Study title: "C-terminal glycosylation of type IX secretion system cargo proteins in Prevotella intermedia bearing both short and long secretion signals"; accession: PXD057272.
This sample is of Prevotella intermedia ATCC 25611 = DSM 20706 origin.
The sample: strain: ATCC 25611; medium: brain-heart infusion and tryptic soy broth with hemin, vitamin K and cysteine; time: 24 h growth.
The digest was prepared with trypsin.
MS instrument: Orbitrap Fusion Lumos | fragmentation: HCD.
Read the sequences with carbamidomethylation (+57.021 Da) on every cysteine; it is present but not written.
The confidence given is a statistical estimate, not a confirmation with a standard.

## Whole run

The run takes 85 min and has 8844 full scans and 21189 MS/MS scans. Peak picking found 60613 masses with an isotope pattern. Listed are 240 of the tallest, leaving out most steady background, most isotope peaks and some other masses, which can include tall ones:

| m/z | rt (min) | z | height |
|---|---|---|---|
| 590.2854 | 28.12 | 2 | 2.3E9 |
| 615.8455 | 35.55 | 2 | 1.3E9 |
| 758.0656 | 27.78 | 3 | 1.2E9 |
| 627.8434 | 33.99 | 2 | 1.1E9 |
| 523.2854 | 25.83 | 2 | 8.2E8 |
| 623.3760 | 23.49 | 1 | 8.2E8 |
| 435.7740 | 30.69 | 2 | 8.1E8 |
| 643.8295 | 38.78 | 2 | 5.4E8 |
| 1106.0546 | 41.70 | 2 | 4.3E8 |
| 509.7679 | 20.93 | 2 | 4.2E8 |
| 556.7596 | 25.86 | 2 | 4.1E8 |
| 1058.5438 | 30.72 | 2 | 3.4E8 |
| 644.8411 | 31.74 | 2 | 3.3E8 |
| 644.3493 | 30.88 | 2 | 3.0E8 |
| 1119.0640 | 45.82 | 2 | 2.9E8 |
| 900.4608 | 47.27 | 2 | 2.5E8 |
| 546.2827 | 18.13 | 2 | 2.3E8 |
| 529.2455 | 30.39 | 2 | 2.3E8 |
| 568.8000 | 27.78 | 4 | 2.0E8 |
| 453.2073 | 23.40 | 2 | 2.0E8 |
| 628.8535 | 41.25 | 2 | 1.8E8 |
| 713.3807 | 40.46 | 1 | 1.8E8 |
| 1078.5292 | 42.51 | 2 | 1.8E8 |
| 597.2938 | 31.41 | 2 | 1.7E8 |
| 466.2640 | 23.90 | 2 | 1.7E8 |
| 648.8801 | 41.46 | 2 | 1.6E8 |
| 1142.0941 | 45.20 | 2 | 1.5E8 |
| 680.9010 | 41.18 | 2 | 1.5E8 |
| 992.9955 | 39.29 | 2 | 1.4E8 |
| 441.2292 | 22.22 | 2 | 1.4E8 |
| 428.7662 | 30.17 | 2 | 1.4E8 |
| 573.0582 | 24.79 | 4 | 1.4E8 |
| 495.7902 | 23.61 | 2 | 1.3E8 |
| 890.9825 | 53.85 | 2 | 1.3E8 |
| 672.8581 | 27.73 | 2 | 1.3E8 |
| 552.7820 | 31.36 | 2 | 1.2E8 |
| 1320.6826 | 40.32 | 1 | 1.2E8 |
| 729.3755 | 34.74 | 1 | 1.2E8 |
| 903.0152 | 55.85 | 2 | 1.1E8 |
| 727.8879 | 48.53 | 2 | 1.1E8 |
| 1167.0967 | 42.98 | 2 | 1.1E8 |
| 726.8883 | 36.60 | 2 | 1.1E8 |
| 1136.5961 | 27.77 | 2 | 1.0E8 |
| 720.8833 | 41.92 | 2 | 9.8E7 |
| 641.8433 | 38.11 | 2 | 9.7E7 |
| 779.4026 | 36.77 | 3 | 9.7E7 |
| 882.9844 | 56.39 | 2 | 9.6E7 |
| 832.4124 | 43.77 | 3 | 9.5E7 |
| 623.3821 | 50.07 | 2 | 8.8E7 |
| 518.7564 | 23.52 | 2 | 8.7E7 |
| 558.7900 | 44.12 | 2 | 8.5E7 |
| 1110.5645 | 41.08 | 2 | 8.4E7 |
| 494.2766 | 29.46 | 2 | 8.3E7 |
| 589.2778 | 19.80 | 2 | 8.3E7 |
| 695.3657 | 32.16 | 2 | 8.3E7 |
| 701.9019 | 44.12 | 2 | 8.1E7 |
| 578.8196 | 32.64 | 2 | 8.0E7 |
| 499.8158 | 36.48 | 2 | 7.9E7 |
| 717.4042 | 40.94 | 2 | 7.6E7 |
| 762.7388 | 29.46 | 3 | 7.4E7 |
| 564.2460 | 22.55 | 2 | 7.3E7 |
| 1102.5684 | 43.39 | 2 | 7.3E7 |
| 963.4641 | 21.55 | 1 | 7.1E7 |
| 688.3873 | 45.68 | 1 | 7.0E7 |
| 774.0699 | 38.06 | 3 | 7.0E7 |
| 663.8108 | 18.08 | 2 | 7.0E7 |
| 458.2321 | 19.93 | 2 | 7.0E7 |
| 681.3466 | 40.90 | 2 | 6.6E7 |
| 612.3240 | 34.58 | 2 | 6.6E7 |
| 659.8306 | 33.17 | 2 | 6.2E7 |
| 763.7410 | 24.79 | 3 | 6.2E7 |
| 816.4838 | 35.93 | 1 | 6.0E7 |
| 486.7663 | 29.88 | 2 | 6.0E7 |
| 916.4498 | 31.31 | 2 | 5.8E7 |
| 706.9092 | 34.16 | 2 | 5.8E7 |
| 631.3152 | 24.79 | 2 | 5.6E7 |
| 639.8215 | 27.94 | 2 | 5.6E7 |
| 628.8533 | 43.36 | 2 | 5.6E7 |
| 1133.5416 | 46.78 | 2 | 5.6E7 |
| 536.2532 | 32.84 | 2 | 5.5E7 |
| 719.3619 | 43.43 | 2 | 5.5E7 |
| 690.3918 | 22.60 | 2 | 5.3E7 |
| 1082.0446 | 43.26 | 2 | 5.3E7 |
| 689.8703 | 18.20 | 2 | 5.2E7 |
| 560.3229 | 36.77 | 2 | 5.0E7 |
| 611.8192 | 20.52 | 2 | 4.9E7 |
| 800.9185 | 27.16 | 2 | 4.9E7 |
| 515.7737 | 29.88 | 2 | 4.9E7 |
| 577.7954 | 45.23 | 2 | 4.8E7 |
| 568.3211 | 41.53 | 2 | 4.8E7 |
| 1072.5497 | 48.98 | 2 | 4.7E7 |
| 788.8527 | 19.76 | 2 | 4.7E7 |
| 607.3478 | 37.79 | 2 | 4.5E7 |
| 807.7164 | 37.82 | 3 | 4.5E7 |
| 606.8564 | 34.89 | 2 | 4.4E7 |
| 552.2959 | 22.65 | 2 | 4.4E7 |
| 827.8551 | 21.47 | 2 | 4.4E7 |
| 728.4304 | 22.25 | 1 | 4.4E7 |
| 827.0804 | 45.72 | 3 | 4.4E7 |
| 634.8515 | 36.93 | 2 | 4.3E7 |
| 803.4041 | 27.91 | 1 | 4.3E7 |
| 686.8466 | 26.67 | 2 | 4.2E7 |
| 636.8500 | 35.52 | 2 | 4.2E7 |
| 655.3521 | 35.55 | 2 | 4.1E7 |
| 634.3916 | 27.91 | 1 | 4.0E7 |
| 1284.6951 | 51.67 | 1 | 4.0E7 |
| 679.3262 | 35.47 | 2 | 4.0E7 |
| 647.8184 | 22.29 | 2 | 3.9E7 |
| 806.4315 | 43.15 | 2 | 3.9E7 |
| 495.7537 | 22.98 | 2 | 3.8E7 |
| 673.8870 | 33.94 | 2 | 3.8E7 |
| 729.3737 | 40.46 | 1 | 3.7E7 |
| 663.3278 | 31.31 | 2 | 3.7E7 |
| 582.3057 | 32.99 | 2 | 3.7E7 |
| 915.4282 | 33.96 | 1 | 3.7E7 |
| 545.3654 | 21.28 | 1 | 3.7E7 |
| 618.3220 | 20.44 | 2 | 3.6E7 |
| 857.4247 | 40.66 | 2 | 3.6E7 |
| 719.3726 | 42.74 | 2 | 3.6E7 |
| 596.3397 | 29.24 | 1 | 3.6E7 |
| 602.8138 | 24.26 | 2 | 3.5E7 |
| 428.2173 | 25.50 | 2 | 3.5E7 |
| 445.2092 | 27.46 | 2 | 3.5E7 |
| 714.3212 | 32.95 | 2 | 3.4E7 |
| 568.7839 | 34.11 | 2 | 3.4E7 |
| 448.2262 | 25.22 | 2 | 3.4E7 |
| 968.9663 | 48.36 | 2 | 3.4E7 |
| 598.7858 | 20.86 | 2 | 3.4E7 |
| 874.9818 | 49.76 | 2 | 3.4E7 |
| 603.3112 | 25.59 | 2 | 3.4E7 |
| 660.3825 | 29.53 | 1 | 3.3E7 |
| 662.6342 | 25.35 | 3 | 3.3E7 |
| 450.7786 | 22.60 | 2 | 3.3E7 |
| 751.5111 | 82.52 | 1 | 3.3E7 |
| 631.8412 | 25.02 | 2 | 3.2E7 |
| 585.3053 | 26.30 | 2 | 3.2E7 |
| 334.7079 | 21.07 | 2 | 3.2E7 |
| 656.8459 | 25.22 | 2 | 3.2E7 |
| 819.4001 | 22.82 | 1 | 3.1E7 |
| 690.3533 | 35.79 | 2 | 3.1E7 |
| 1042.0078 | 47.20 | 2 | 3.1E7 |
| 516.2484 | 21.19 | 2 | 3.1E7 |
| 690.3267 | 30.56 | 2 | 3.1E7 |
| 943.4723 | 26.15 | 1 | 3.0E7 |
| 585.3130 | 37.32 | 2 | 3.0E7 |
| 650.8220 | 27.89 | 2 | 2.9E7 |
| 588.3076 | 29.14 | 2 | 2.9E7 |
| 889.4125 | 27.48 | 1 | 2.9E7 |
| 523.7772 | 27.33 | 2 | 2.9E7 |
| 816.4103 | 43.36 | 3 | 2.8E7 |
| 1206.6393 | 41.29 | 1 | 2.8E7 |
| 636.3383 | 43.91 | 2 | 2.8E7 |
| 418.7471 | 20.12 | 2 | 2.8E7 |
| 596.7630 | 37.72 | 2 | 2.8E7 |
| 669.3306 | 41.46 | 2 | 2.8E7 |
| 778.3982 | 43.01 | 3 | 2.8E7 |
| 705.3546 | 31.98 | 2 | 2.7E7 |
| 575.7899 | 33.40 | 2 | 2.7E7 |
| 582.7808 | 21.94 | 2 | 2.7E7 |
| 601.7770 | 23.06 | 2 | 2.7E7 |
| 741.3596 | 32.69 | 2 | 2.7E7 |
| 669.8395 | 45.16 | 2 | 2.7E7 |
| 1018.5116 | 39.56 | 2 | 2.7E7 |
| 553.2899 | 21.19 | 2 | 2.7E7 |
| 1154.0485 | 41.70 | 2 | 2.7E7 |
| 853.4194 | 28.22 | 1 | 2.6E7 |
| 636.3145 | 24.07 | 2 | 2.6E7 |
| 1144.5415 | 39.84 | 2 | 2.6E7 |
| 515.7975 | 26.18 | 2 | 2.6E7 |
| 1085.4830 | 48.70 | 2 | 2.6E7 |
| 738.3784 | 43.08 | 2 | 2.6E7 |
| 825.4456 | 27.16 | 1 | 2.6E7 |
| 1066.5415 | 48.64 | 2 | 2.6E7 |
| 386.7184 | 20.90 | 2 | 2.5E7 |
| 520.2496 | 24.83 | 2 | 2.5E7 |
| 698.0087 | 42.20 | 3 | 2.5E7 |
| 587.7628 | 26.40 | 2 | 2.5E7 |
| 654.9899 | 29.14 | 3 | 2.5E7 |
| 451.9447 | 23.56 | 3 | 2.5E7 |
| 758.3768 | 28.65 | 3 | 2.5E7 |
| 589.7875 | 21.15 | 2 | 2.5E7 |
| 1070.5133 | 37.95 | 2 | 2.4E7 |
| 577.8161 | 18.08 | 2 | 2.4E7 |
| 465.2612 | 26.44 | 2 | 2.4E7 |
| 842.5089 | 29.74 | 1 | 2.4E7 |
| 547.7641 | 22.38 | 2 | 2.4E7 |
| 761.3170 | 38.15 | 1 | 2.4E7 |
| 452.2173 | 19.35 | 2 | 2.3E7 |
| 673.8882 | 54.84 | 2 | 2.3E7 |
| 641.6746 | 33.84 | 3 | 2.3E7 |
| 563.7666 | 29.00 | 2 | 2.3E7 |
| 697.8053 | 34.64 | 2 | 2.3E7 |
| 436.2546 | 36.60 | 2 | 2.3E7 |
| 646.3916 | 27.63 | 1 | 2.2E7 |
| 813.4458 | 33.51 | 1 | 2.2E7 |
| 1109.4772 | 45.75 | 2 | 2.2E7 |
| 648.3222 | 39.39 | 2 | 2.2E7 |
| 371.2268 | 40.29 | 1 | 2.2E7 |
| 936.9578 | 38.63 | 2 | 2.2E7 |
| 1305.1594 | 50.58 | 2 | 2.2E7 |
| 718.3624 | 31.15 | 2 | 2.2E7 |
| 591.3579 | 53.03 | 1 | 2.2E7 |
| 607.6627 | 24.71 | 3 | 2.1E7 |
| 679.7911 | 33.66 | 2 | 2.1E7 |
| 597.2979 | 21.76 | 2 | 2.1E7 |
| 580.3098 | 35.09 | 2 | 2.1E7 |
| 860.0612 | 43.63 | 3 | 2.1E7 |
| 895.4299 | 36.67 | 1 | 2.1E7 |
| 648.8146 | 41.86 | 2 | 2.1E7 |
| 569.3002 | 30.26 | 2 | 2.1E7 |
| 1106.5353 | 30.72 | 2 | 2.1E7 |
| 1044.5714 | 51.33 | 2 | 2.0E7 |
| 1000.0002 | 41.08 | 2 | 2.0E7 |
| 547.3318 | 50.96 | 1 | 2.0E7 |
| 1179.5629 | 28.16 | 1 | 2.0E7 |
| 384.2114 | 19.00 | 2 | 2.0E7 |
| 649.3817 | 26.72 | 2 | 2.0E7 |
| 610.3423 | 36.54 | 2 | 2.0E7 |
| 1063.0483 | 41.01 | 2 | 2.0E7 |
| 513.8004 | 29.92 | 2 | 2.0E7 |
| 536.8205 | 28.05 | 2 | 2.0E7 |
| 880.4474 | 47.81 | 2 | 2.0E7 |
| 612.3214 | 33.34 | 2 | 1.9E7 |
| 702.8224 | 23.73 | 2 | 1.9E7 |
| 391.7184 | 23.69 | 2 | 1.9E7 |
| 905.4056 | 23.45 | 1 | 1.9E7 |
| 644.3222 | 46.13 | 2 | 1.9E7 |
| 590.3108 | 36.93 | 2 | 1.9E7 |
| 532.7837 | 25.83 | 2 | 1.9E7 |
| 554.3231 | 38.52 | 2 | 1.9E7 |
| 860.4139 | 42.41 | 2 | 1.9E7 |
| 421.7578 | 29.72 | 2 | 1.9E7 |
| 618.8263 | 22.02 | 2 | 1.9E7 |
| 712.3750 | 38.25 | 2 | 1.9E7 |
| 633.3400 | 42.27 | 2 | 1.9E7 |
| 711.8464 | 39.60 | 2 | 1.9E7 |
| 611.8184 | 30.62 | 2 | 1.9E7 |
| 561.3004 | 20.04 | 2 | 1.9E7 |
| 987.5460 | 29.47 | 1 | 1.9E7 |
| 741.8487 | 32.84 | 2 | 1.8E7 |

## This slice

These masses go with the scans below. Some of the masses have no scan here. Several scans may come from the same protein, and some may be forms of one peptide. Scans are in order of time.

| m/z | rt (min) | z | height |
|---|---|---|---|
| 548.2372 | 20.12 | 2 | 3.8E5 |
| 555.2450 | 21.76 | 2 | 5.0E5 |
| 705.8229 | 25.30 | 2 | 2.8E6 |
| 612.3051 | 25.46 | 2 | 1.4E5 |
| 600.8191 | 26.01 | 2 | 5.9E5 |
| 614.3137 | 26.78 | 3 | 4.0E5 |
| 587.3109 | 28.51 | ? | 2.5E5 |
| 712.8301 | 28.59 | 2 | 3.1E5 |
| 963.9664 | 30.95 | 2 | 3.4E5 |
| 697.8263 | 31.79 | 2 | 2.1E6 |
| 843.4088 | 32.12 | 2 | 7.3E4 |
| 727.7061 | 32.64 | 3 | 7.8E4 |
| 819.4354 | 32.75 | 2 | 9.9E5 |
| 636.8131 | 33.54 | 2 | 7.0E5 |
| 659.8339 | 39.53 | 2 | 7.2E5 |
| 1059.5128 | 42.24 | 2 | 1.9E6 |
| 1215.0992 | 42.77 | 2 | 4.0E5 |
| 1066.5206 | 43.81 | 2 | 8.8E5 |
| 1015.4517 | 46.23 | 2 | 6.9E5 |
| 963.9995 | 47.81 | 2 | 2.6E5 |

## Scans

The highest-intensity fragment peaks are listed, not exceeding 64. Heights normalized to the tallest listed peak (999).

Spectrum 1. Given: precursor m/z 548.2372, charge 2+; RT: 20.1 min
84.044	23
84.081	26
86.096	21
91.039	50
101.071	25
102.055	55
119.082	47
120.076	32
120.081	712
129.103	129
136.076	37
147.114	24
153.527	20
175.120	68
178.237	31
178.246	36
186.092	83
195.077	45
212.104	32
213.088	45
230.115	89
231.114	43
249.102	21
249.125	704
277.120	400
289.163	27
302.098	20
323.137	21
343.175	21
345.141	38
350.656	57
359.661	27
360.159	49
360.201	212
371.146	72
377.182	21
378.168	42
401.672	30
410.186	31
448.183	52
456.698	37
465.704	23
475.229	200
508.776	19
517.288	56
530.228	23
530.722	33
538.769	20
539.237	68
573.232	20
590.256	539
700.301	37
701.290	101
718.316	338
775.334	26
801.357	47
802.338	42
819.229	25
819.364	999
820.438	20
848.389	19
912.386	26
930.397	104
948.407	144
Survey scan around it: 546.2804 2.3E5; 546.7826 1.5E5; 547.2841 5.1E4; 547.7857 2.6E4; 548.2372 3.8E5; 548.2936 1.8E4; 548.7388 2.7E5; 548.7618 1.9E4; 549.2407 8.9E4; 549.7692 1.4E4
Interpreted peaks:
mz,ion
84.044,imm. E-H2O
101.071,imm. Q
102.055,imm. E
120.081,imm. F
175.120,y1
212.104,int(TQ-H2O)
230.115,int(TQ)
249.125,a2
277.120,b2
289.163,y2
302.098,int(DDA)
343.175,y3-NH3
345.141,int(TQD)
350.656,y6-H2O(2+)
359.661,y6(2+)
360.159,b3-H2O
360.201,y3
378.168,b3
401.672,y7-NH3(2+)
410.186,y7(2+)
465.704,y8-H2O(2+)
475.229,y4
539.237,p-H2O(2+)
573.232,y5-NH3
590.256,y5
700.301,y6-H2O
701.290,y6-NH3
718.316,y6
801.357,y7-H2O
802.338,y7-NH3
819.364,y7
930.397,y8-H2O
948.407,y8
Candidates, best first:
* FETQDDANR (high)
Protein: a variant or close relative of Fibronectin type-III domain-containing protein (CTI18_01345, A0A2G8I9B8)

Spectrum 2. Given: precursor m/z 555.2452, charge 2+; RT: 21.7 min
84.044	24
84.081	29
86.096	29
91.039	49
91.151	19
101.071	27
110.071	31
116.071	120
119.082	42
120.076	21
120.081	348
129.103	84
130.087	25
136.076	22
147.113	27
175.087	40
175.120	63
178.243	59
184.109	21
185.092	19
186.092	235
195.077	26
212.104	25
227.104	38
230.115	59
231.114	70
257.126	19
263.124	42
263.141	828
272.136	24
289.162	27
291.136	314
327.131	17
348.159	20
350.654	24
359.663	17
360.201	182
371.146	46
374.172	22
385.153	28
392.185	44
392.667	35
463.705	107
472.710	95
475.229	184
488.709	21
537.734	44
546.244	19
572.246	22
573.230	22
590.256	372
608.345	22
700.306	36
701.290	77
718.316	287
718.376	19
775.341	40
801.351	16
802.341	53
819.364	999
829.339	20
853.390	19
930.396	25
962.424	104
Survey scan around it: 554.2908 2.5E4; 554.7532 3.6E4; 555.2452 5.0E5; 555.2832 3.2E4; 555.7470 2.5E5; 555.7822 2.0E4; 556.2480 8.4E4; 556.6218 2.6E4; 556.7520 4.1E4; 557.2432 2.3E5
Compared with scan 1, this peptide measures about 14.02 Da heavier. Recurring here: scan 1's y1, y2, y3, y4, y5, y6, y6(2+) and y7. Moved by the same mass: that scan's b2 to 291.136, b3 to 392.185, y8 to 962.424.
Interpreted peaks:
mz,ion
84.044,imm. Q-NH3
101.071,imm. Q
120.081,imm. F
175.120,y1
212.104,int(TQ-H2O)
230.115,int(TQ)
263.141,a2
272.136,y2-NH3
289.162,y2
291.136,b2
350.654,y6-H2O(2+)
359.663,y6(2+)
360.201,y3
374.172,b3-H2O
392.185,b3
472.710,y8-H2O(2+)
475.229,y4
546.244,p-H2O(2+)
572.246,y5-H2O
573.230,y5-NH3
590.256,y5
700.306,y6-H2O
701.290,y6-NH3
718.316,y6
801.351,y7-H2O
802.341,y7-NH3
819.364,y7
962.424,y8
Candidates, best first:
* FE[Methyl]TQDDANR (fairly high)
Protein: a variant or close relative of Fibronectin type-III domain-containing protein (CTI18_01345, A0A2G8I9B8)

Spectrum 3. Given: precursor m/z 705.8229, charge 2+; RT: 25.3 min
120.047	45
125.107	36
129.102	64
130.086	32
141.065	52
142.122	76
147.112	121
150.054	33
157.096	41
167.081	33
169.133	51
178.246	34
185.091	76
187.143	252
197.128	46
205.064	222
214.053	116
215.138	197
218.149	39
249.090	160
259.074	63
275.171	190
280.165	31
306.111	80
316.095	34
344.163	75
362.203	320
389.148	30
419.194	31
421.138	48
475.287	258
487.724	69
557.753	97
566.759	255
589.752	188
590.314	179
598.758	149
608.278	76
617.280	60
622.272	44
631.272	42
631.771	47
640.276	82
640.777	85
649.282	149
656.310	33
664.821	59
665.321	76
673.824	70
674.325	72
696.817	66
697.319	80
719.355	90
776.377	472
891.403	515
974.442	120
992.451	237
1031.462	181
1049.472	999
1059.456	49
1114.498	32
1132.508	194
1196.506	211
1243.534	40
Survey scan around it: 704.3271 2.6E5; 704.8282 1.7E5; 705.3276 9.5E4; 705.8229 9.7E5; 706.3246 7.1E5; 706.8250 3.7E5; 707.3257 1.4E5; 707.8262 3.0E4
Interpreted peaks:
mz,ion
129.102,y1-H2O
130.086,y1-NH3
147.112,y1
187.143,a2
197.128,b2-H2O
205.064,int(M[Oxidation]G)
215.138,b2
218.149,y2
249.090,int(TM[Oxidation])
275.171,y3
306.111,int(TM[Oxidation]G)
344.163,b3-H2O
362.203,y4
419.194,b4
421.138,int(M[Oxidation]GTD)
475.287,y5
487.724,y10-H2O(2+)
566.759,y12-CH4SO(2+)
589.752,y12-H2O(2+)
590.314,y6
598.758,y12(2+)
617.280,y13-CH4SO(2+)
640.276,y13-H2O(2+)
640.777,y13-H2O(2+)+i
649.282,y13(2+)
673.824,p-CH4SO(2+)
674.325,p-CH4SO(2+)+i
696.817,p-H2O(2+)
697.319,p-H2O(2+)+i
719.355,y7
776.377,y8
891.403,y9
974.442,y10-H2O
992.451,y10
1031.462,y11-H2O
1049.472,y11
1132.508,y12-CH4SO
1196.506,y12
Candidates, best first:
* LTM[Oxidation]GTDGEDLSGAK (high)
Protein: Fibronectin type-III domain-containing protein (CTI18_01345, A0A2G8I9B8)

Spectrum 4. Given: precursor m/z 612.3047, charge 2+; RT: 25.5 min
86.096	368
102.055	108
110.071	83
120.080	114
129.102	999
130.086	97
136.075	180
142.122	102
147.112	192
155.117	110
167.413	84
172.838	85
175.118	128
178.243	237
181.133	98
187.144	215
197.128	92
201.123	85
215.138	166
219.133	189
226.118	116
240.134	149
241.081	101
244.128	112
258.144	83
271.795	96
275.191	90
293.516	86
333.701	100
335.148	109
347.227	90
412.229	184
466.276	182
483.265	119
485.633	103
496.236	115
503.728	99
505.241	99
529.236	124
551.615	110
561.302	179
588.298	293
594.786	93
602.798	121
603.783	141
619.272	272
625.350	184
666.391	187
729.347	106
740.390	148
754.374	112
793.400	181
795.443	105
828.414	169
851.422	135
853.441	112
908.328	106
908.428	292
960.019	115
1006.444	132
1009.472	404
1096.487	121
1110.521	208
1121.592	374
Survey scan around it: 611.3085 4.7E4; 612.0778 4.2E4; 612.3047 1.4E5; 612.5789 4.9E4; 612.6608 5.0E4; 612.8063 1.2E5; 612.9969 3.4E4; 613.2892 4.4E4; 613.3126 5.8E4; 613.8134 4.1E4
Interpreted peaks:
mz,ion
86.096,imm. L/I
110.071,imm. H
120.080,imm. F
129.102,y1-H2O
130.086,y1-NH3
136.075,imm. Y
147.112,y1
187.144,a2
197.128,b2-H2O
215.138,b2
258.144,y2-NH3
412.229,y3
483.265,y4
496.236,y8-H2O(2+)
505.241,y8(2+)
793.400,y6
908.428,y7
1009.472,y8
1110.521,y9
Candidates, best first:
* ITTDFYAHQK (high)
Protein: Fibronectin type-III domain-containing protein (CTI18_01345, A0A2G8I9B8)

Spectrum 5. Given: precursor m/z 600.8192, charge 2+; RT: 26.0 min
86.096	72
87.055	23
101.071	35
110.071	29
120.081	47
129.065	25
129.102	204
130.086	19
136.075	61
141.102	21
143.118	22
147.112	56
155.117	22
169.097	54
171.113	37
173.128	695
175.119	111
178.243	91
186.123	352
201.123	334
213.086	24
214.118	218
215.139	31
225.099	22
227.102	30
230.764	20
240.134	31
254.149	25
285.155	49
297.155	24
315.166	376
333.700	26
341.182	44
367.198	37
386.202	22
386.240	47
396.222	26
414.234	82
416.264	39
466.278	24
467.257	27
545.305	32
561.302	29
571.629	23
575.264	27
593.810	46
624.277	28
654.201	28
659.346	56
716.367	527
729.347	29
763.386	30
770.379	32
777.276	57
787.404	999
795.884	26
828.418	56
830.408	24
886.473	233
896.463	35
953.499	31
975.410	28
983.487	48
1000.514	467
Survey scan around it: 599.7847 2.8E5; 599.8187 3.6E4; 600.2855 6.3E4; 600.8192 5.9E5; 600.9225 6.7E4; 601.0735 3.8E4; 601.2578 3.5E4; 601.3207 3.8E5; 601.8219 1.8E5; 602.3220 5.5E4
Interpreted peaks:
mz,ion
86.096,imm. L/I
87.055,imm. N
101.071,imm. Q
129.065,int(AG)
143.118,int(VA-CO)
171.113,int(VA)
173.128,a2
175.119,y1
186.123,int(VN-CO)
201.123,b2
214.118,int(VN)
285.155,int(NVA)
297.155,b3-H2O
315.166,b3
386.240,a4
396.222,b4-H2O
414.234,b4
416.264,y3
467.257,b5-H2O
545.305,y4
659.346,y5
716.367,y6
770.379,y7-NH3
787.404,y7
886.473,y8
983.487,y9-NH3
1000.514,y9
Candidates, best first:
* TVNVAGNEQIR (high)
Protein: Fibronectin type-III domain-containing protein (CTI18_01345, A0A2G8I9B8)

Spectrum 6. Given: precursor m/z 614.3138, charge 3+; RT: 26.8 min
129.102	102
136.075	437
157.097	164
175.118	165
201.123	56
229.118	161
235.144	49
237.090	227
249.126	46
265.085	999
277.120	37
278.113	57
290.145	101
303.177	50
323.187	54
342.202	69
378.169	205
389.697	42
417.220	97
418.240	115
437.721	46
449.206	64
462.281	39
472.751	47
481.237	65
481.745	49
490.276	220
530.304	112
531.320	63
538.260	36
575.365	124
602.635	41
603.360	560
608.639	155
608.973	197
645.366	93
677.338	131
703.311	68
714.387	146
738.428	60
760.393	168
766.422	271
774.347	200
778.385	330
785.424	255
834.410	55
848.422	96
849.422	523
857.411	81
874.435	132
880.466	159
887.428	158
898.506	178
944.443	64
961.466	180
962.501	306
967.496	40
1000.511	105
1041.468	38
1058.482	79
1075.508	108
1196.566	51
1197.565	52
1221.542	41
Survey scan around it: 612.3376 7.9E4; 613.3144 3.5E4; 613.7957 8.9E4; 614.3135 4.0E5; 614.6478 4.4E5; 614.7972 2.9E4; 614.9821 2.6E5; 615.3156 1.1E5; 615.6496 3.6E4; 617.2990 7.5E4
Interpreted peaks:
mz,ion
136.075,imm. Y
175.118,y1
290.145,y2
323.187,y5(2+)
418.240,y3
437.721,y7(2+)
462.281,a4
481.237,y8(2+)
490.276,b4
531.320,y4
538.260,y9(2+)
575.365,a5
603.360,b5
608.639,p-NH3(3+)
608.973,p-NH3(3+)+i
645.366,y5
738.428,a6
760.393,y6
766.422,b6
834.410,y14-NH3(2+)
857.411,y7-NH3
874.435,y7
880.466,b7
944.443,y8-NH3
961.466,y8
967.496,b8
1058.482,y9-NH3
1075.508,y9
1196.566,b10
1197.565,b10+i
1221.542,y10-NH3
Candidates, best first:
* RLGYIYNSNDNLKDR (high)
Protein: Fibronectin type-III domain-containing protein (CTI18_01345, A0A2G8I9B8)

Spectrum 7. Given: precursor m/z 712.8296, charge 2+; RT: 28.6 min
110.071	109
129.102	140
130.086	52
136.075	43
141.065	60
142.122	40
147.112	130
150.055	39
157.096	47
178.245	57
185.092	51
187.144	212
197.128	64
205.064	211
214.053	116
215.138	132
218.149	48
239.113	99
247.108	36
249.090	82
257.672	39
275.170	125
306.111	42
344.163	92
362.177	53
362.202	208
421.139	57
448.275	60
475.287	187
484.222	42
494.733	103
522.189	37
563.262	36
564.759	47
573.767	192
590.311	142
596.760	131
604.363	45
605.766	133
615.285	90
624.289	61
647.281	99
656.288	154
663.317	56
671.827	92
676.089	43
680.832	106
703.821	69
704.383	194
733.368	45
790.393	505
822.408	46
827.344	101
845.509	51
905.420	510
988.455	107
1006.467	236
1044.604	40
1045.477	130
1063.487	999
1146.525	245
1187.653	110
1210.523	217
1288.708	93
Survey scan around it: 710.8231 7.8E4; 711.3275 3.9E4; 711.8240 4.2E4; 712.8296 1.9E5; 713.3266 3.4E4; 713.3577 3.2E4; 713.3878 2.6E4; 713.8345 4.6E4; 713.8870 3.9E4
Compared with scan 3, the neutral mass is about 14.01 Da heavier. Shared peaks include scan 3's b2, y1, y2, y3, y4, y5 and y6. Shifted by that mass: scan 3's y7 to 733.368, y8 to 790.393, y9 to 905.420, y10 to 1006.467, y11 to 1063.487.
Interpreted peaks:
mz,ion
129.102,y1-H2O
130.086,y1-NH3
147.112,y1
187.144,a2
197.128,b2-H2O
205.064,int(M[Oxidation]G)
215.138,b2
218.149,y2
249.090,int(TM[Oxidation])
275.170,y3
306.111,int(TM[Oxidation]G)
344.163,b3-H2O
362.177,b3
362.202,y4
421.139,int(M[Oxidation]GTD)
475.287,y5
494.733,y10-H2O(2+)
573.767,y12-CH4SO(2+)
590.311,y6
596.760,y12-H2O(2+)
605.766,y12(2+)
624.289,y13-CH4SO(2+)
647.281,y13-H2O(2+)
656.288,y13(2+)
680.832,p-CH4SO(2+)
703.821,p-H2O(2+)
733.368,y7
790.393,y8
905.420,y9
988.455,y10-H2O
1006.467,y10
1045.477,y11-H2O
1063.487,y11
1146.525,y12-CH4SO
1210.523,y12
Candidates, best first:
* LTM[Oxidation]GTDGE[Methyl]DLSGAK (fairly high)
Protein: Fibronectin type-III domain-containing protein (CTI18_01345, A0A2G8I9B8)

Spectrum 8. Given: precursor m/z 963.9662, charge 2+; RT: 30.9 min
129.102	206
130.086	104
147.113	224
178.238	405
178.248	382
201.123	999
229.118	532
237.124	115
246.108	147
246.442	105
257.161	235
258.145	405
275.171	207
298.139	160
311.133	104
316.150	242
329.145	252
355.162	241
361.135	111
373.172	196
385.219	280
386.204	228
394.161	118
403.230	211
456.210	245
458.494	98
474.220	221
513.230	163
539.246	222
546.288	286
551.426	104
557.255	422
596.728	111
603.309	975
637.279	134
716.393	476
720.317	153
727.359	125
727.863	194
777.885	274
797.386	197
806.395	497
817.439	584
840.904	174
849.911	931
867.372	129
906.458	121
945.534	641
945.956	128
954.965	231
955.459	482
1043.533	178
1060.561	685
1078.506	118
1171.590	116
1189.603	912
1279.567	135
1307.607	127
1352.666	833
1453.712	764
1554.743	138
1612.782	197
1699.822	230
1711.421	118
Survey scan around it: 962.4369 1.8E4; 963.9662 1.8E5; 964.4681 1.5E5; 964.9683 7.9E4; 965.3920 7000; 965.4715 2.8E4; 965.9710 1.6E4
Interpreted peaks:
mz,ion
129.102,y1-H2O
130.086,y1-NH3
147.113,y1
201.123,a2
229.118,b2
246.108,int(SGT)
257.161,y2-H2O
258.145,y2-NH3
275.171,y2
298.139,b3-H2O
311.133,int(GE[Methyl]Q-H2O)
316.150,b3
329.145,int(GE[Methyl]Q)
355.162,b4-H2O
373.172,b4
385.219,y3-H2O
386.204,y3-NH3
394.161,int(TYE)
403.230,y3
456.210,b5-H2O
474.220,b5
546.288,y4
557.255,b6-H2O
603.309,y5
716.393,y6
720.317,b7-H2O
727.359,y12(2+)
727.863,y12(2+)+i
777.885,y13(2+)
797.386,y14-H2O(2+)
806.395,y14(2+)
817.439,y7
840.904,y15-H2O(2+)
849.911,y15(2+)
867.372,b8
906.458,y16(2+)
945.534,y8
954.965,p-H2O(2+)
955.459,p-NH3(2+)
1043.533,y9-NH3
1060.561,y9
1171.590,y10-H2O
1189.603,y10
1307.607,b12-NH3
1352.666,y11
1453.712,y12
Candidates, best first:
* DLSGTTYEDKTLGE[Methyl]QQK (fairly high)
Protein: Fibronectin type-III domain-containing protein (CTI18_01345, A0A2G8I9B8)

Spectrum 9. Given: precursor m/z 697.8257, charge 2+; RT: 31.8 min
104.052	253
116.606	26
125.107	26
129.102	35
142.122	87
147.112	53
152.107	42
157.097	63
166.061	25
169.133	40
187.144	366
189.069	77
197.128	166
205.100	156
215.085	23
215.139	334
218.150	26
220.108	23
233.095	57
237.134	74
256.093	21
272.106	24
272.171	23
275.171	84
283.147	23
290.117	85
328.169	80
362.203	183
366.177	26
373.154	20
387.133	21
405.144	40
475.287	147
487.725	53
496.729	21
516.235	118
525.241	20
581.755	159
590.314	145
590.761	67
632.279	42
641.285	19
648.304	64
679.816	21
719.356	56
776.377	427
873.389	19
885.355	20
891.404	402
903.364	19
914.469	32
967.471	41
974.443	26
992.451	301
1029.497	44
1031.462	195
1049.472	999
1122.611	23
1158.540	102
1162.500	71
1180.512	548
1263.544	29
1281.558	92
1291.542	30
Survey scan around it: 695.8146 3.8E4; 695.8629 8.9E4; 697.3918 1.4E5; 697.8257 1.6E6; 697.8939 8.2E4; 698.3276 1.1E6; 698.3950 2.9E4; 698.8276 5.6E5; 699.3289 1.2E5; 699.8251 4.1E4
Compared with scan 3, the neutral mass is about 15.99 Da lighter. Shared peaks include scan 3's y4, y5, y6, y7, y8, y9, y10 and y11. Shifted by that mass, divided by the ion's charge: scan 3's y12 to 1180.512, y12(2+) to 590.761, y13(2+) to 641.285.
Interpreted peaks:
mz,ion
104.052,imm. M
129.102,y1-H2O
147.112,y1
187.144,a2
189.069,int(MG)
197.128,b2-H2O
205.100,int(TM-CO)
215.085,int(TM-H2O)
215.139,b2
218.150,y2
233.095,int(TM)
272.106,int(TMG-H2O)
275.171,y3
290.117,int(TMG)
328.169,b3-H2O
362.203,y4
405.144,int(MGTD)
475.287,y5
487.725,y10-H2O(2+)
496.729,y10(2+)
516.235,y11-H2O(2+)
525.241,y11(2+)
581.755,y12-H2O(2+)
590.314,y6
590.761,y12(2+)
632.279,y13-H2O(2+)
641.285,y13(2+)
719.356,y7
776.377,y8
873.389,y9-H2O
891.404,y9
974.443,y10-H2O
992.451,y10
1031.462,y11-H2O
1049.472,y11
1162.500,y12-H2O
1180.512,y12
1263.544,y13-H2O
1281.558,y13
Candidates, best first:
* LTMGTDGEDLSGAK (high)
Protein: Fibronectin type-III domain-containing protein (CTI18_01345, A0A2G8I9B8)
Probably co-isolated: VHEDGTITFGYR [z=2] - b2 237.134, b3 366.177, y8 914.469, y9 1029.497, y10 1158.540

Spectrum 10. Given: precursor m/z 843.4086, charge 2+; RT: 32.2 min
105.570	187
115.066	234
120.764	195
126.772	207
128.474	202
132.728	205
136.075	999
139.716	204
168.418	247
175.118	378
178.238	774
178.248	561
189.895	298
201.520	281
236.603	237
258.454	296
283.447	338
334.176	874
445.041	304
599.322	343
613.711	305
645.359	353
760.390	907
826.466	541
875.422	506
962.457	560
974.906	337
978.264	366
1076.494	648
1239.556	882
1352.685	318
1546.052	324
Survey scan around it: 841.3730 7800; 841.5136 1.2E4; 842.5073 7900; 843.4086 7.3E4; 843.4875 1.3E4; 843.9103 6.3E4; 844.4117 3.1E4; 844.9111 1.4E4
Against scan 6, this peptide measures about 155.12 Da lighter. Recurring here: that scan's y1, y5 and y6.
Interpreted peaks:
mz,ion
136.075,imm. Y
175.118,y1
334.176,b3
645.359,y5
760.390,y6
875.422,y7
962.457,y8
1076.494,y9
1239.556,y10
Candidates, best first:
* LGYIYNSN[Deamidated]DNLKDR (high)
Protein: Fibronectin type-III domain-containing protein (CTI18_01345, A0A2G8I9B8)

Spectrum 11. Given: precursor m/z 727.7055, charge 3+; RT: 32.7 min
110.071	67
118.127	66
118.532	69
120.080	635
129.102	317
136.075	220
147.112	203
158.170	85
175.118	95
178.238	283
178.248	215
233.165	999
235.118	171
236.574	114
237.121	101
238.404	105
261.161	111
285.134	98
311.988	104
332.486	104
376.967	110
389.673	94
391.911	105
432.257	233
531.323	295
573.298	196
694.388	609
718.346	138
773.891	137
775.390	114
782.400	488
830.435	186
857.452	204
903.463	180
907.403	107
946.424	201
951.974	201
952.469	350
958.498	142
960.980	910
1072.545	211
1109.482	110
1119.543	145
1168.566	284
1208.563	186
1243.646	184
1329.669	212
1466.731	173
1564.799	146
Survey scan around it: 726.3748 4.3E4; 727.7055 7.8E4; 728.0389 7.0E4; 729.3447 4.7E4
Interpreted peaks:
mz,ion
110.071,imm. H
120.080,imm. F
136.075,imm. Y
175.118,y1
233.165,a2
235.118,int(PH)
261.161,b2
432.257,y4
531.323,y5
694.388,y6
773.891,y14-NH3(2+)
782.400,y14(2+)
857.452,y7
903.463,y16(2+)
951.974,b17-NH3(2+)
952.469,y17-NH3(2+)
958.498,y8
960.980,y17(2+)
1072.545,y9
1329.669,y12
1466.731,y13
Candidates, best first:
* FIDNKPHSGINTYYVVASR (high)
Protein: a variant or close relative of Fibronectin type-III domain-containing protein (CTI18_01345, A0A2G8I9B8)

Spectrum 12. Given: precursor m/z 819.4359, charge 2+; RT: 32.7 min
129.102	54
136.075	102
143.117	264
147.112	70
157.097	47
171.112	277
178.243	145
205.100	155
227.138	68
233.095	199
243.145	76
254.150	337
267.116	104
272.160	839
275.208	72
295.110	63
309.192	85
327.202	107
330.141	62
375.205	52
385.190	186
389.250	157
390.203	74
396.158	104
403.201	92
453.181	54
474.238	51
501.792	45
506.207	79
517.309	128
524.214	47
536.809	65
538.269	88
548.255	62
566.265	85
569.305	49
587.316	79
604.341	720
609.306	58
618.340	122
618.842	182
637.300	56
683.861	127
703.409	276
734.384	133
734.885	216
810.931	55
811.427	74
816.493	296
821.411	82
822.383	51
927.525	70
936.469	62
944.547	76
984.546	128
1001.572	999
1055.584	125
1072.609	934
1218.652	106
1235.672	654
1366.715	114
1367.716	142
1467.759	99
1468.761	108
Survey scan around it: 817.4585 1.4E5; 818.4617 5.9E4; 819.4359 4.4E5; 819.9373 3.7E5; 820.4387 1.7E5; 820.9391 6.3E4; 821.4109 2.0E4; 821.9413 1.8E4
Interpreted peaks:
mz,ion
129.102,y1-H2O
136.075,imm. Y
143.117,a2
147.112,y1
171.112,b2
205.100,int(TM-CO)
233.095,int(TM)
243.145,int(NK)
254.150,b3-H2O
267.116,int(MY-CO)
272.160,b3
275.208,y2
295.110,int(MY)
330.141,int(SQN)
375.205,a4
385.190,b4-H2O
389.250,y3
396.158,int(TMY)
403.201,b4
517.309,y4
536.809,y10(2+)
538.269,a5
548.255,b5-H2O
566.265,b5
587.316,y5-NH3
604.341,y5
609.306,a6
618.340,y11(2+)
618.842,y11(2+)+i
637.300,b6
683.861,y12(2+)
703.409,y6
734.384,y13(2+)
734.885,y13(2+)+i
816.493,y7
822.383,b8
927.525,y8-NH3
944.547,y8
984.546,y9-NH3
1001.572,y9
1055.584,y10-NH3
1072.609,y10
1218.652,y11-NH3
1235.672,y11
1366.715,y12
1367.716,y12+i
1467.759,y13
1468.761,y13+i
Candidates, best first:
* GITMYAGQLVSQNKK (high)
Protein: Fibronectin type-III domain-containing protein (CTI18_01345, A0A2G8I9B8)

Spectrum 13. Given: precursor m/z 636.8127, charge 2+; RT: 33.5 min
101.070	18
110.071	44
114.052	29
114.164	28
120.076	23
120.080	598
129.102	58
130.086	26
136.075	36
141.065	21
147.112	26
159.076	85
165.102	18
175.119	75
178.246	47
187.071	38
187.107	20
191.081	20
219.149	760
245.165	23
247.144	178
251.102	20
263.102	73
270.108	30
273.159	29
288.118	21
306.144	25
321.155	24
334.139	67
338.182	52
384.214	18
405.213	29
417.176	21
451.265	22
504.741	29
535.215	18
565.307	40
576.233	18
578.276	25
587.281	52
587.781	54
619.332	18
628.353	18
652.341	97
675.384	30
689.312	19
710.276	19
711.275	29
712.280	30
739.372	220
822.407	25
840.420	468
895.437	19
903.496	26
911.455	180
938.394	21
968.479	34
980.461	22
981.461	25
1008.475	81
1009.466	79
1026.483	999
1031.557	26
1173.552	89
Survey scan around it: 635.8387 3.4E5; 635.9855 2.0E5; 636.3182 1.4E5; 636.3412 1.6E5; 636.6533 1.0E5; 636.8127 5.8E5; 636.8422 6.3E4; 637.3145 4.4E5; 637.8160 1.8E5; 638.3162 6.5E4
Interpreted peaks:
mz,ion
120.080,imm. F
136.075,imm. Y
159.076,int(N[Deamidated]A-CO)
175.119,y1
187.071,int(N[Deamidated]A)
219.149,a2
247.144,b2
263.102,int(FN[Deamidated])
270.108,int(N[Deamidated]AT-H2O)
288.118,int(N[Deamidated]AT)
321.155,y2-NH3
334.139,int(FN[Deamidated]A)
338.182,y2
451.265,y3
504.741,y9-H2O(2+)
565.307,y4
578.276,y10-H2O(2+)
587.281,y10(2+)
587.781,y10(2+)+i
652.341,y5
739.372,y6
822.407,y7-H2O
840.420,y7
911.455,y8
1008.475,y9-H2O
1009.466,y9-NH3
1026.483,y9
1173.552,y10
Candidates, best first:
* VFN[Deamidated]ATSSNIYR (high)
Protein: Fibronectin type-III domain-containing protein (CTI18_01345, A0A2G8I9B8)

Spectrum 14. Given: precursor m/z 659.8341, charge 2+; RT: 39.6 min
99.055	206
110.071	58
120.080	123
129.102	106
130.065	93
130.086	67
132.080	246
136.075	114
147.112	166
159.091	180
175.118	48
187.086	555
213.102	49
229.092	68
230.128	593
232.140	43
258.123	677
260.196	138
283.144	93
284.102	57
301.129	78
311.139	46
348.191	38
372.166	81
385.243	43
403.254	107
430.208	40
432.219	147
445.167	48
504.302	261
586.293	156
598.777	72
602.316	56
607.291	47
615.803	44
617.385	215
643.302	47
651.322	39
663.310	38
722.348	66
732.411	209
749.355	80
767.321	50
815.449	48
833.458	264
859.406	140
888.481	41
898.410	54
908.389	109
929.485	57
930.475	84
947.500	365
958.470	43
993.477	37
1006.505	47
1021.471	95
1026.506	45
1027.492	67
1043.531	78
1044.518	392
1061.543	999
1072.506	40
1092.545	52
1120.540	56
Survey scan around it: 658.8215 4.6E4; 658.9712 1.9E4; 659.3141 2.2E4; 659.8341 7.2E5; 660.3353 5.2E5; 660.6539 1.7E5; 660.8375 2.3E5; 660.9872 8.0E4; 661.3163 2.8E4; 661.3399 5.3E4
Interpreted peaks:
mz,ion
129.102,y1-H2O
130.086,y1-NH3
147.112,y1
159.091,imm. W
229.092,int(NN)
230.128,a2
258.123,b2
260.196,y2
301.129,int(WN)
372.166,b3
385.243,y3-H2O
403.254,y3
445.167,int(NNTD)
504.302,y4
615.803,y10-NH3(2+)
617.385,y5
651.322,p-NH3(2+)
732.411,y6
815.449,y7-H2O
833.458,y7
898.410,b8-H2O
929.485,y8-H2O
930.475,y8-NH3
947.500,y8
1043.531,y9-H2O
1044.518,y9-NH3
1061.543,y9
Candidates, best first:
* AWNNTDLTE[Methyl]LK (fairly high)
Protein: Fibronectin type-III domain-containing protein (CTI18_01345, A0A2G8I9B8)

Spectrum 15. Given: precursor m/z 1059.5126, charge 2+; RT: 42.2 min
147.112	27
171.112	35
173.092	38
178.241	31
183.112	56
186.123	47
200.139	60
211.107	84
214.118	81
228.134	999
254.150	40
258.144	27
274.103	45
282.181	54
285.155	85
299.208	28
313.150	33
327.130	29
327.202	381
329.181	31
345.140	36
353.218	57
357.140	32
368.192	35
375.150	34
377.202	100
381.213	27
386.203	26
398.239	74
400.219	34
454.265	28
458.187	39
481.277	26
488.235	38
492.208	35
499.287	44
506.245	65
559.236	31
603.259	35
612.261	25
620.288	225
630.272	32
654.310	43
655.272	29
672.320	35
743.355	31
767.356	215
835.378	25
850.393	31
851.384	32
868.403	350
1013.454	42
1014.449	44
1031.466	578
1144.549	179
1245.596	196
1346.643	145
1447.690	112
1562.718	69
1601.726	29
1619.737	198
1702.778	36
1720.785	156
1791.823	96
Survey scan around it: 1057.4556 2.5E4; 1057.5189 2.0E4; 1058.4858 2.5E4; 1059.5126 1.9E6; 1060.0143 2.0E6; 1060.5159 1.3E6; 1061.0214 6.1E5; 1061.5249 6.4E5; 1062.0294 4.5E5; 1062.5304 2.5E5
Interpreted peaks:
mz,ion
147.112,y1
171.112,int(VA)
173.092,int(AT)
186.123,int(NV-CO)
200.139,a2
211.107,b2-NH3
214.118,int(NV)
228.134,b2
258.144,y2-H2O
274.103,int(TGD)
285.155,int(NVA)
299.208,a3
327.130,int(NET-H2O)
327.202,b3
329.181,int(VATG)
345.140,int(NET)
375.150,int(TGDT)
377.202,y3
381.213,b4-NH3
386.203,int(NVAT)
398.239,b4
481.277,b5-H2O
488.235,y4-H2O
492.208,int(TFNE)
499.287,b5
506.245,y4
603.259,y5-NH3
620.288,y5
654.310,b7-NH3
767.356,y6
850.393,y7-H2O
851.384,y7-NH3
868.403,y7
1013.454,y8-H2O
1014.449,y8-H2O+i
1031.466,y8
1144.549,y9
1245.596,y10
1346.643,y11
1447.690,y12
1562.718,y13
1601.726,y14-H2O
1619.737,y14
1702.778,y15-H2O
1720.785,y15
1791.823,y16
Candidates, best first:
* LNVATGDTTTIYTFNETEK (high)
Protein: Fibronectin type-III domain-containing protein (CTI18_01345, A0A2G8I9B8)

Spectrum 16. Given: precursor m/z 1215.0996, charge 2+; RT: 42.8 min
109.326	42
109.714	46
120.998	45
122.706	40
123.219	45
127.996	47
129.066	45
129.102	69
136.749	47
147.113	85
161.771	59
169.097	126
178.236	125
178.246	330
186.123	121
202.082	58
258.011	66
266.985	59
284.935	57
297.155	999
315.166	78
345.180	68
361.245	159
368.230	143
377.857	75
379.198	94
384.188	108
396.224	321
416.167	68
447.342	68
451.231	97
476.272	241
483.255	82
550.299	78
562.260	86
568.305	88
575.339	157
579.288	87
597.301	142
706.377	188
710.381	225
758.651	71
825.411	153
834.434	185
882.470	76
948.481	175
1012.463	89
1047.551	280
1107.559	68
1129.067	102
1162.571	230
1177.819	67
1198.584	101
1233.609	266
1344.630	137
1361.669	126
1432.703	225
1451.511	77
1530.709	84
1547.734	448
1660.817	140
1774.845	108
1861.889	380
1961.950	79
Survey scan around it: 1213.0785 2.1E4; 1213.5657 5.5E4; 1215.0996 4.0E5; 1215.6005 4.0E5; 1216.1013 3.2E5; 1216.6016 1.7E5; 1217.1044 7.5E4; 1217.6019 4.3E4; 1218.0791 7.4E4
Interpreted peaks:
mz,ion
129.066,int(GA)
129.102,y1-H2O
147.113,y1
169.097,int(AP)
202.082,int(SN)
297.155,int(PAQ)
315.166,int(QVS)
361.245,y3
396.224,int(PAQV)
451.231,b5-H2O
476.272,y4
483.255,int(PAQVS)
550.299,b6-H2O
568.305,b6
575.339,y5
597.301,int(PAQVSN)
706.377,y6
834.434,y8
882.470,b9
948.481,y9
1047.551,y10
1129.067,y22(2+)
1162.571,y11
1233.609,y12
1344.630,y13-NH3
1361.669,y13
1432.703,y14
1530.709,y15-NH3
1547.734,y15
1660.817,y16
1774.845,y17
1861.889,y18
Candidates, best first:
* TAPAQVSNIDAQADVNGAMVDTIK (high)
Protein: Fibronectin type-III domain-containing protein (CTI18_01345, A0A2G8I9B8)

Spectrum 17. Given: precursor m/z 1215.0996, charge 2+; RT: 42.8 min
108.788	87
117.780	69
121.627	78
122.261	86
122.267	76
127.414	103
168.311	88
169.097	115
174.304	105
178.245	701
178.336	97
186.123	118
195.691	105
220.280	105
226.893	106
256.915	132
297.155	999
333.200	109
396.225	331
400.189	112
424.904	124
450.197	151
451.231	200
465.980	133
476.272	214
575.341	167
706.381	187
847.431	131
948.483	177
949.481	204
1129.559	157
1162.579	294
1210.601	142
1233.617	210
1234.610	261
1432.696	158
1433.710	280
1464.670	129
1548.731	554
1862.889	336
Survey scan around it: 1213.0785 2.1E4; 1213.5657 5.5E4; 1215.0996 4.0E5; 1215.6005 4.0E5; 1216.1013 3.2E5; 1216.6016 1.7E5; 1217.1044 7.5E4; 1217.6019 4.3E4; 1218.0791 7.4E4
Same precursor as scan 16 and at about the same time. Recurring here: scan 16's y4, y5, y6, y9, y11 and y12.
Interpreted peaks:
mz,ion
297.155,int(PAQ)
396.225,int(PAQV)
451.231,b5-H2O
476.272,y4
575.341,y5
706.381,y6
948.483,y9
949.481,y9+i
1162.579,y11
1233.617,y12
1234.610,y12+i
Candidates, best first:
* TAPAQVSNIDAQADVNGAMVDTIK (fairly high)
Protein: Fibronectin type-III domain-containing protein (CTI18_01345, A0A2G8I9B8)

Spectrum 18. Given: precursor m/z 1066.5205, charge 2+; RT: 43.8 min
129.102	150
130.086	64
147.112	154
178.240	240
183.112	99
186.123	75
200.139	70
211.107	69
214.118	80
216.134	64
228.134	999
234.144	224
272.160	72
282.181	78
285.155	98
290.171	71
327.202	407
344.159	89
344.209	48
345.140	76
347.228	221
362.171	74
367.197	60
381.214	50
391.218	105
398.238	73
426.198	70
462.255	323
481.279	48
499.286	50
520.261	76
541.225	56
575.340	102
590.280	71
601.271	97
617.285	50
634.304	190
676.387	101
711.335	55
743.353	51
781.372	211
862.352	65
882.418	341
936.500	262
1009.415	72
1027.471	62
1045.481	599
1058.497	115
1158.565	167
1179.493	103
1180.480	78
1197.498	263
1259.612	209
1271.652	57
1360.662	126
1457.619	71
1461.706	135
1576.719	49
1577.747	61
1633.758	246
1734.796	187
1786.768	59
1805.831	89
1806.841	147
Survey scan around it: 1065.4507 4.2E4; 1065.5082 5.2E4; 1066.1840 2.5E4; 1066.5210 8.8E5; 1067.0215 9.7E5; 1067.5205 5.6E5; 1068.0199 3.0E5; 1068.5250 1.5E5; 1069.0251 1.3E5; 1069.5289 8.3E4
Against scan 15, this peptide measures about 14.02 Da heavier. Recurring here: that scan's b2, b3, b4, b5 and y1. Shifted by that mass: scan 15's y3 to 391.218, y4 to 520.261, y5 to 634.304, y6 to 781.372, y7 to 882.418.
Interpreted peaks:
mz,ion
129.102,y1-H2O
130.086,y1-NH3
147.112,y1
186.123,int(NV-CO)
200.139,a2
211.107,b2-NH3
214.118,int(NV)
228.134,b2
272.160,y2-H2O
285.155,int(NVA)
290.171,y2
327.202,b3
345.140,int(NET)
381.214,b4-NH3
391.218,y3
398.238,b4
481.279,b5-H2O
499.286,b5
520.261,y4
634.304,y5
781.372,y6
882.418,y7
1027.471,y8-H2O
1045.481,y8
1158.565,y9
1259.612,y10
1360.662,y11
1461.706,y12
1633.758,y14
1734.796,y15
1805.831,y16
1806.841,y16+i
Candidates, best first:
* LNVATGDTTTIYTFNETE[Methyl]K (fairly high)
Protein: Fibronectin type-III domain-containing protein (CTI18_01345, A0A2G8I9B8)

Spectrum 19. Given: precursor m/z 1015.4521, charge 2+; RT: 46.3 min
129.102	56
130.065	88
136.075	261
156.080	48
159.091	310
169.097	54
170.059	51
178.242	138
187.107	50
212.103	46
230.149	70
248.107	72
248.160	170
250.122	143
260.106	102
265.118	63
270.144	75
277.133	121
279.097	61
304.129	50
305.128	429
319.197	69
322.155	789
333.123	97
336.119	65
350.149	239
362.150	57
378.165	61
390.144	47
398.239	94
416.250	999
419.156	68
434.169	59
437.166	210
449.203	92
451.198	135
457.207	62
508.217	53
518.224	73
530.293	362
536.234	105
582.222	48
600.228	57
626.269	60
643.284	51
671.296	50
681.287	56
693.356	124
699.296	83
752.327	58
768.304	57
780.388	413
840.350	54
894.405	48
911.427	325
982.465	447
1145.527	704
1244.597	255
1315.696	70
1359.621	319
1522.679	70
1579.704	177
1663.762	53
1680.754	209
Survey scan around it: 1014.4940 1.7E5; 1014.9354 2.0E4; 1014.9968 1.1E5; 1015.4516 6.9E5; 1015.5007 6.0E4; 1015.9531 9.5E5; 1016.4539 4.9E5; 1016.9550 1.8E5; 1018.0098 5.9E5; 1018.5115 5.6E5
Interpreted peaks:
mz,ion
129.102,y1-H2O
136.075,imm. Y
159.091,imm. W
169.097,int(PA)
212.103,int(NP)
230.149,y2-H2O
248.160,y2
265.118,int(YT)
270.144,int(PAT)
279.097,int(YD)
319.197,y3
322.155,a2
336.119,int(GYD)
350.149,b2
378.165,int(YDV)
398.239,y4-H2O
416.250,y4
437.166,int(TGYD)
449.203,int(DVYA)
451.198,b3
508.217,b4
530.293,y5
693.356,y6
768.304,b6-H2O
780.388,y7
894.405,y8-NH3
911.427,y8
982.465,y9
1145.527,y10
1244.597,y11
1359.621,y12
1522.679,y13
1579.704,y14
1680.754,y15
Candidates, best first:
* WYTGYDVYAMSYNPATK (high)
Protein: Fibronectin type-III domain-containing protein (CTI18_01345, A0A2G8I9B8)

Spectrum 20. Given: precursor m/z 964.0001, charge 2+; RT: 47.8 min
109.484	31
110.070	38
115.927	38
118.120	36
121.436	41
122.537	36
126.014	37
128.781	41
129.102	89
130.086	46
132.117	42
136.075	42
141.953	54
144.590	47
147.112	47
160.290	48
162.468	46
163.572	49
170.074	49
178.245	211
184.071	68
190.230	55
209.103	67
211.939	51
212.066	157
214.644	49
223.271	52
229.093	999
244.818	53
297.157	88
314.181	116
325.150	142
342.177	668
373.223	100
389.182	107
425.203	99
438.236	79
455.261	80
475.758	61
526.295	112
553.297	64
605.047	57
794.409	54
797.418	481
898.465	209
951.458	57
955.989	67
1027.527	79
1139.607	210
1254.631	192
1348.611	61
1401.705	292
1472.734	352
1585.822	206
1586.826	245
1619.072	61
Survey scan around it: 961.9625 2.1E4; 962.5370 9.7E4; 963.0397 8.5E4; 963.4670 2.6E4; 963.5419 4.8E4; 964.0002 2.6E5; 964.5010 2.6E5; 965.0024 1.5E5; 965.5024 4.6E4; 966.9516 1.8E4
Interpreted peaks:
mz,ion
129.102,y1-H2O
130.086,y1-NH3
136.075,imm. Y
147.112,y1
212.066,b2-NH3
229.093,b2
314.181,a3
325.150,b3-NH3
342.177,b3
373.223,int(PFK)
425.203,y3
438.236,b4-NH3
455.261,b4
526.295,b5
553.297,y4
797.418,y6
898.465,y7
1139.607,y9
1254.631,y10
1401.705,y11
1472.734,y12
1585.822,y13
1586.826,y13+i
Candidates, best first:
* NNILAFDLQTPFKYDK (high)
Protein: Fibronectin type-III domain-containing protein (CTI18_01345, A0A2G8I9B8)

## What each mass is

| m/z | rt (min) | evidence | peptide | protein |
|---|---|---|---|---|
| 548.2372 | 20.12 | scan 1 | FETQDDANR | a variant or close relative of Fibronectin type-III domain-containing protein (A0A2G8I9B8) |
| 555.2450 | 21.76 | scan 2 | FE[Methyl]TQDDANR | a variant or close relative of Fibronectin type-III domain-containing protein (A0A2G8I9B8) |
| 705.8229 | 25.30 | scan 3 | LTM[Oxidation]GTDGEDLSGAK | Fibronectin type-III domain-containing protein (A0A2G8I9B8) |
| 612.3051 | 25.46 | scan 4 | ITTDFYAHQK | Fibronectin type-III domain-containing protein (A0A2G8I9B8) |
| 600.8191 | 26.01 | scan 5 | TVNVAGNEQIR | Fibronectin type-III domain-containing protein (A0A2G8I9B8) |
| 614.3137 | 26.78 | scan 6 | RLGYIYNSNDNLKDR | Fibronectin type-III domain-containing protein (A0A2G8I9B8) |
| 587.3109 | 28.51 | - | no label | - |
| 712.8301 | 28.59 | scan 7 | LTM[Oxidation]GTDGE[Methyl]DLSGAK | Fibronectin type-III domain-containing protein (A0A2G8I9B8) |
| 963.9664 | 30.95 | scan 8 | DLSGTTYEDKTLGE[Methyl]QQK | Fibronectin type-III domain-containing protein (A0A2G8I9B8) |
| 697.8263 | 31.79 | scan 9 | LTMGTDGEDLSGAK | Fibronectin type-III domain-containing protein (A0A2G8I9B8) |
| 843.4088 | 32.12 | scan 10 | LGYIYNSN[Deamidated]DNLKDR | Fibronectin type-III domain-containing protein (A0A2G8I9B8) |
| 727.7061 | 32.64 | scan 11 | FIDNKPHSGINTYYVVASR | a variant or close relative of Fibronectin type-III domain-containing protein (A0A2G8I9B8) |
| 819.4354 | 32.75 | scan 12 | GITMYAGQLVSQNKK | Fibronectin type-III domain-containing protein (A0A2G8I9B8) |
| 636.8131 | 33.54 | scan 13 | VFN[Deamidated]ATSSNIYR | Fibronectin type-III domain-containing protein (A0A2G8I9B8) |
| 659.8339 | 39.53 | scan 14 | AWNNTDLTE[Methyl]LK | Fibronectin type-III domain-containing protein (A0A2G8I9B8) |
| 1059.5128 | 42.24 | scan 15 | LNVATGDTTTIYTFNETEK | Fibronectin type-III domain-containing protein (A0A2G8I9B8) |
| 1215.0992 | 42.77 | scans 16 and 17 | TAPAQVSNIDAQADVNGAMVDTIK | Fibronectin type-III domain-containing protein (A0A2G8I9B8) |
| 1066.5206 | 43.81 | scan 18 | LNVATGDTTTIYTFNETE[Methyl]K | Fibronectin type-III domain-containing protein (A0A2G8I9B8) |
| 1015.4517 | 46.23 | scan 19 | WYTGYDVYAMSYNPATK | Fibronectin type-III domain-containing protein (A0A2G8I9B8) |
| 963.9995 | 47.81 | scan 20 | NNILAFDLQTPFKYDK | Fibronectin type-III domain-containing protein (A0A2G8I9B8) |

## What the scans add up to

- Scans 1, 2, 3, 4, 5, 6, 7, 8, 9, 10, 11, 12, 13, 14, 15, 16, 17, 18, 19 and 20: 15 peptides of Fibronectin type-III domain-containing protein (CTI18_01345, A0A2G8I9B8) or of its close relatives.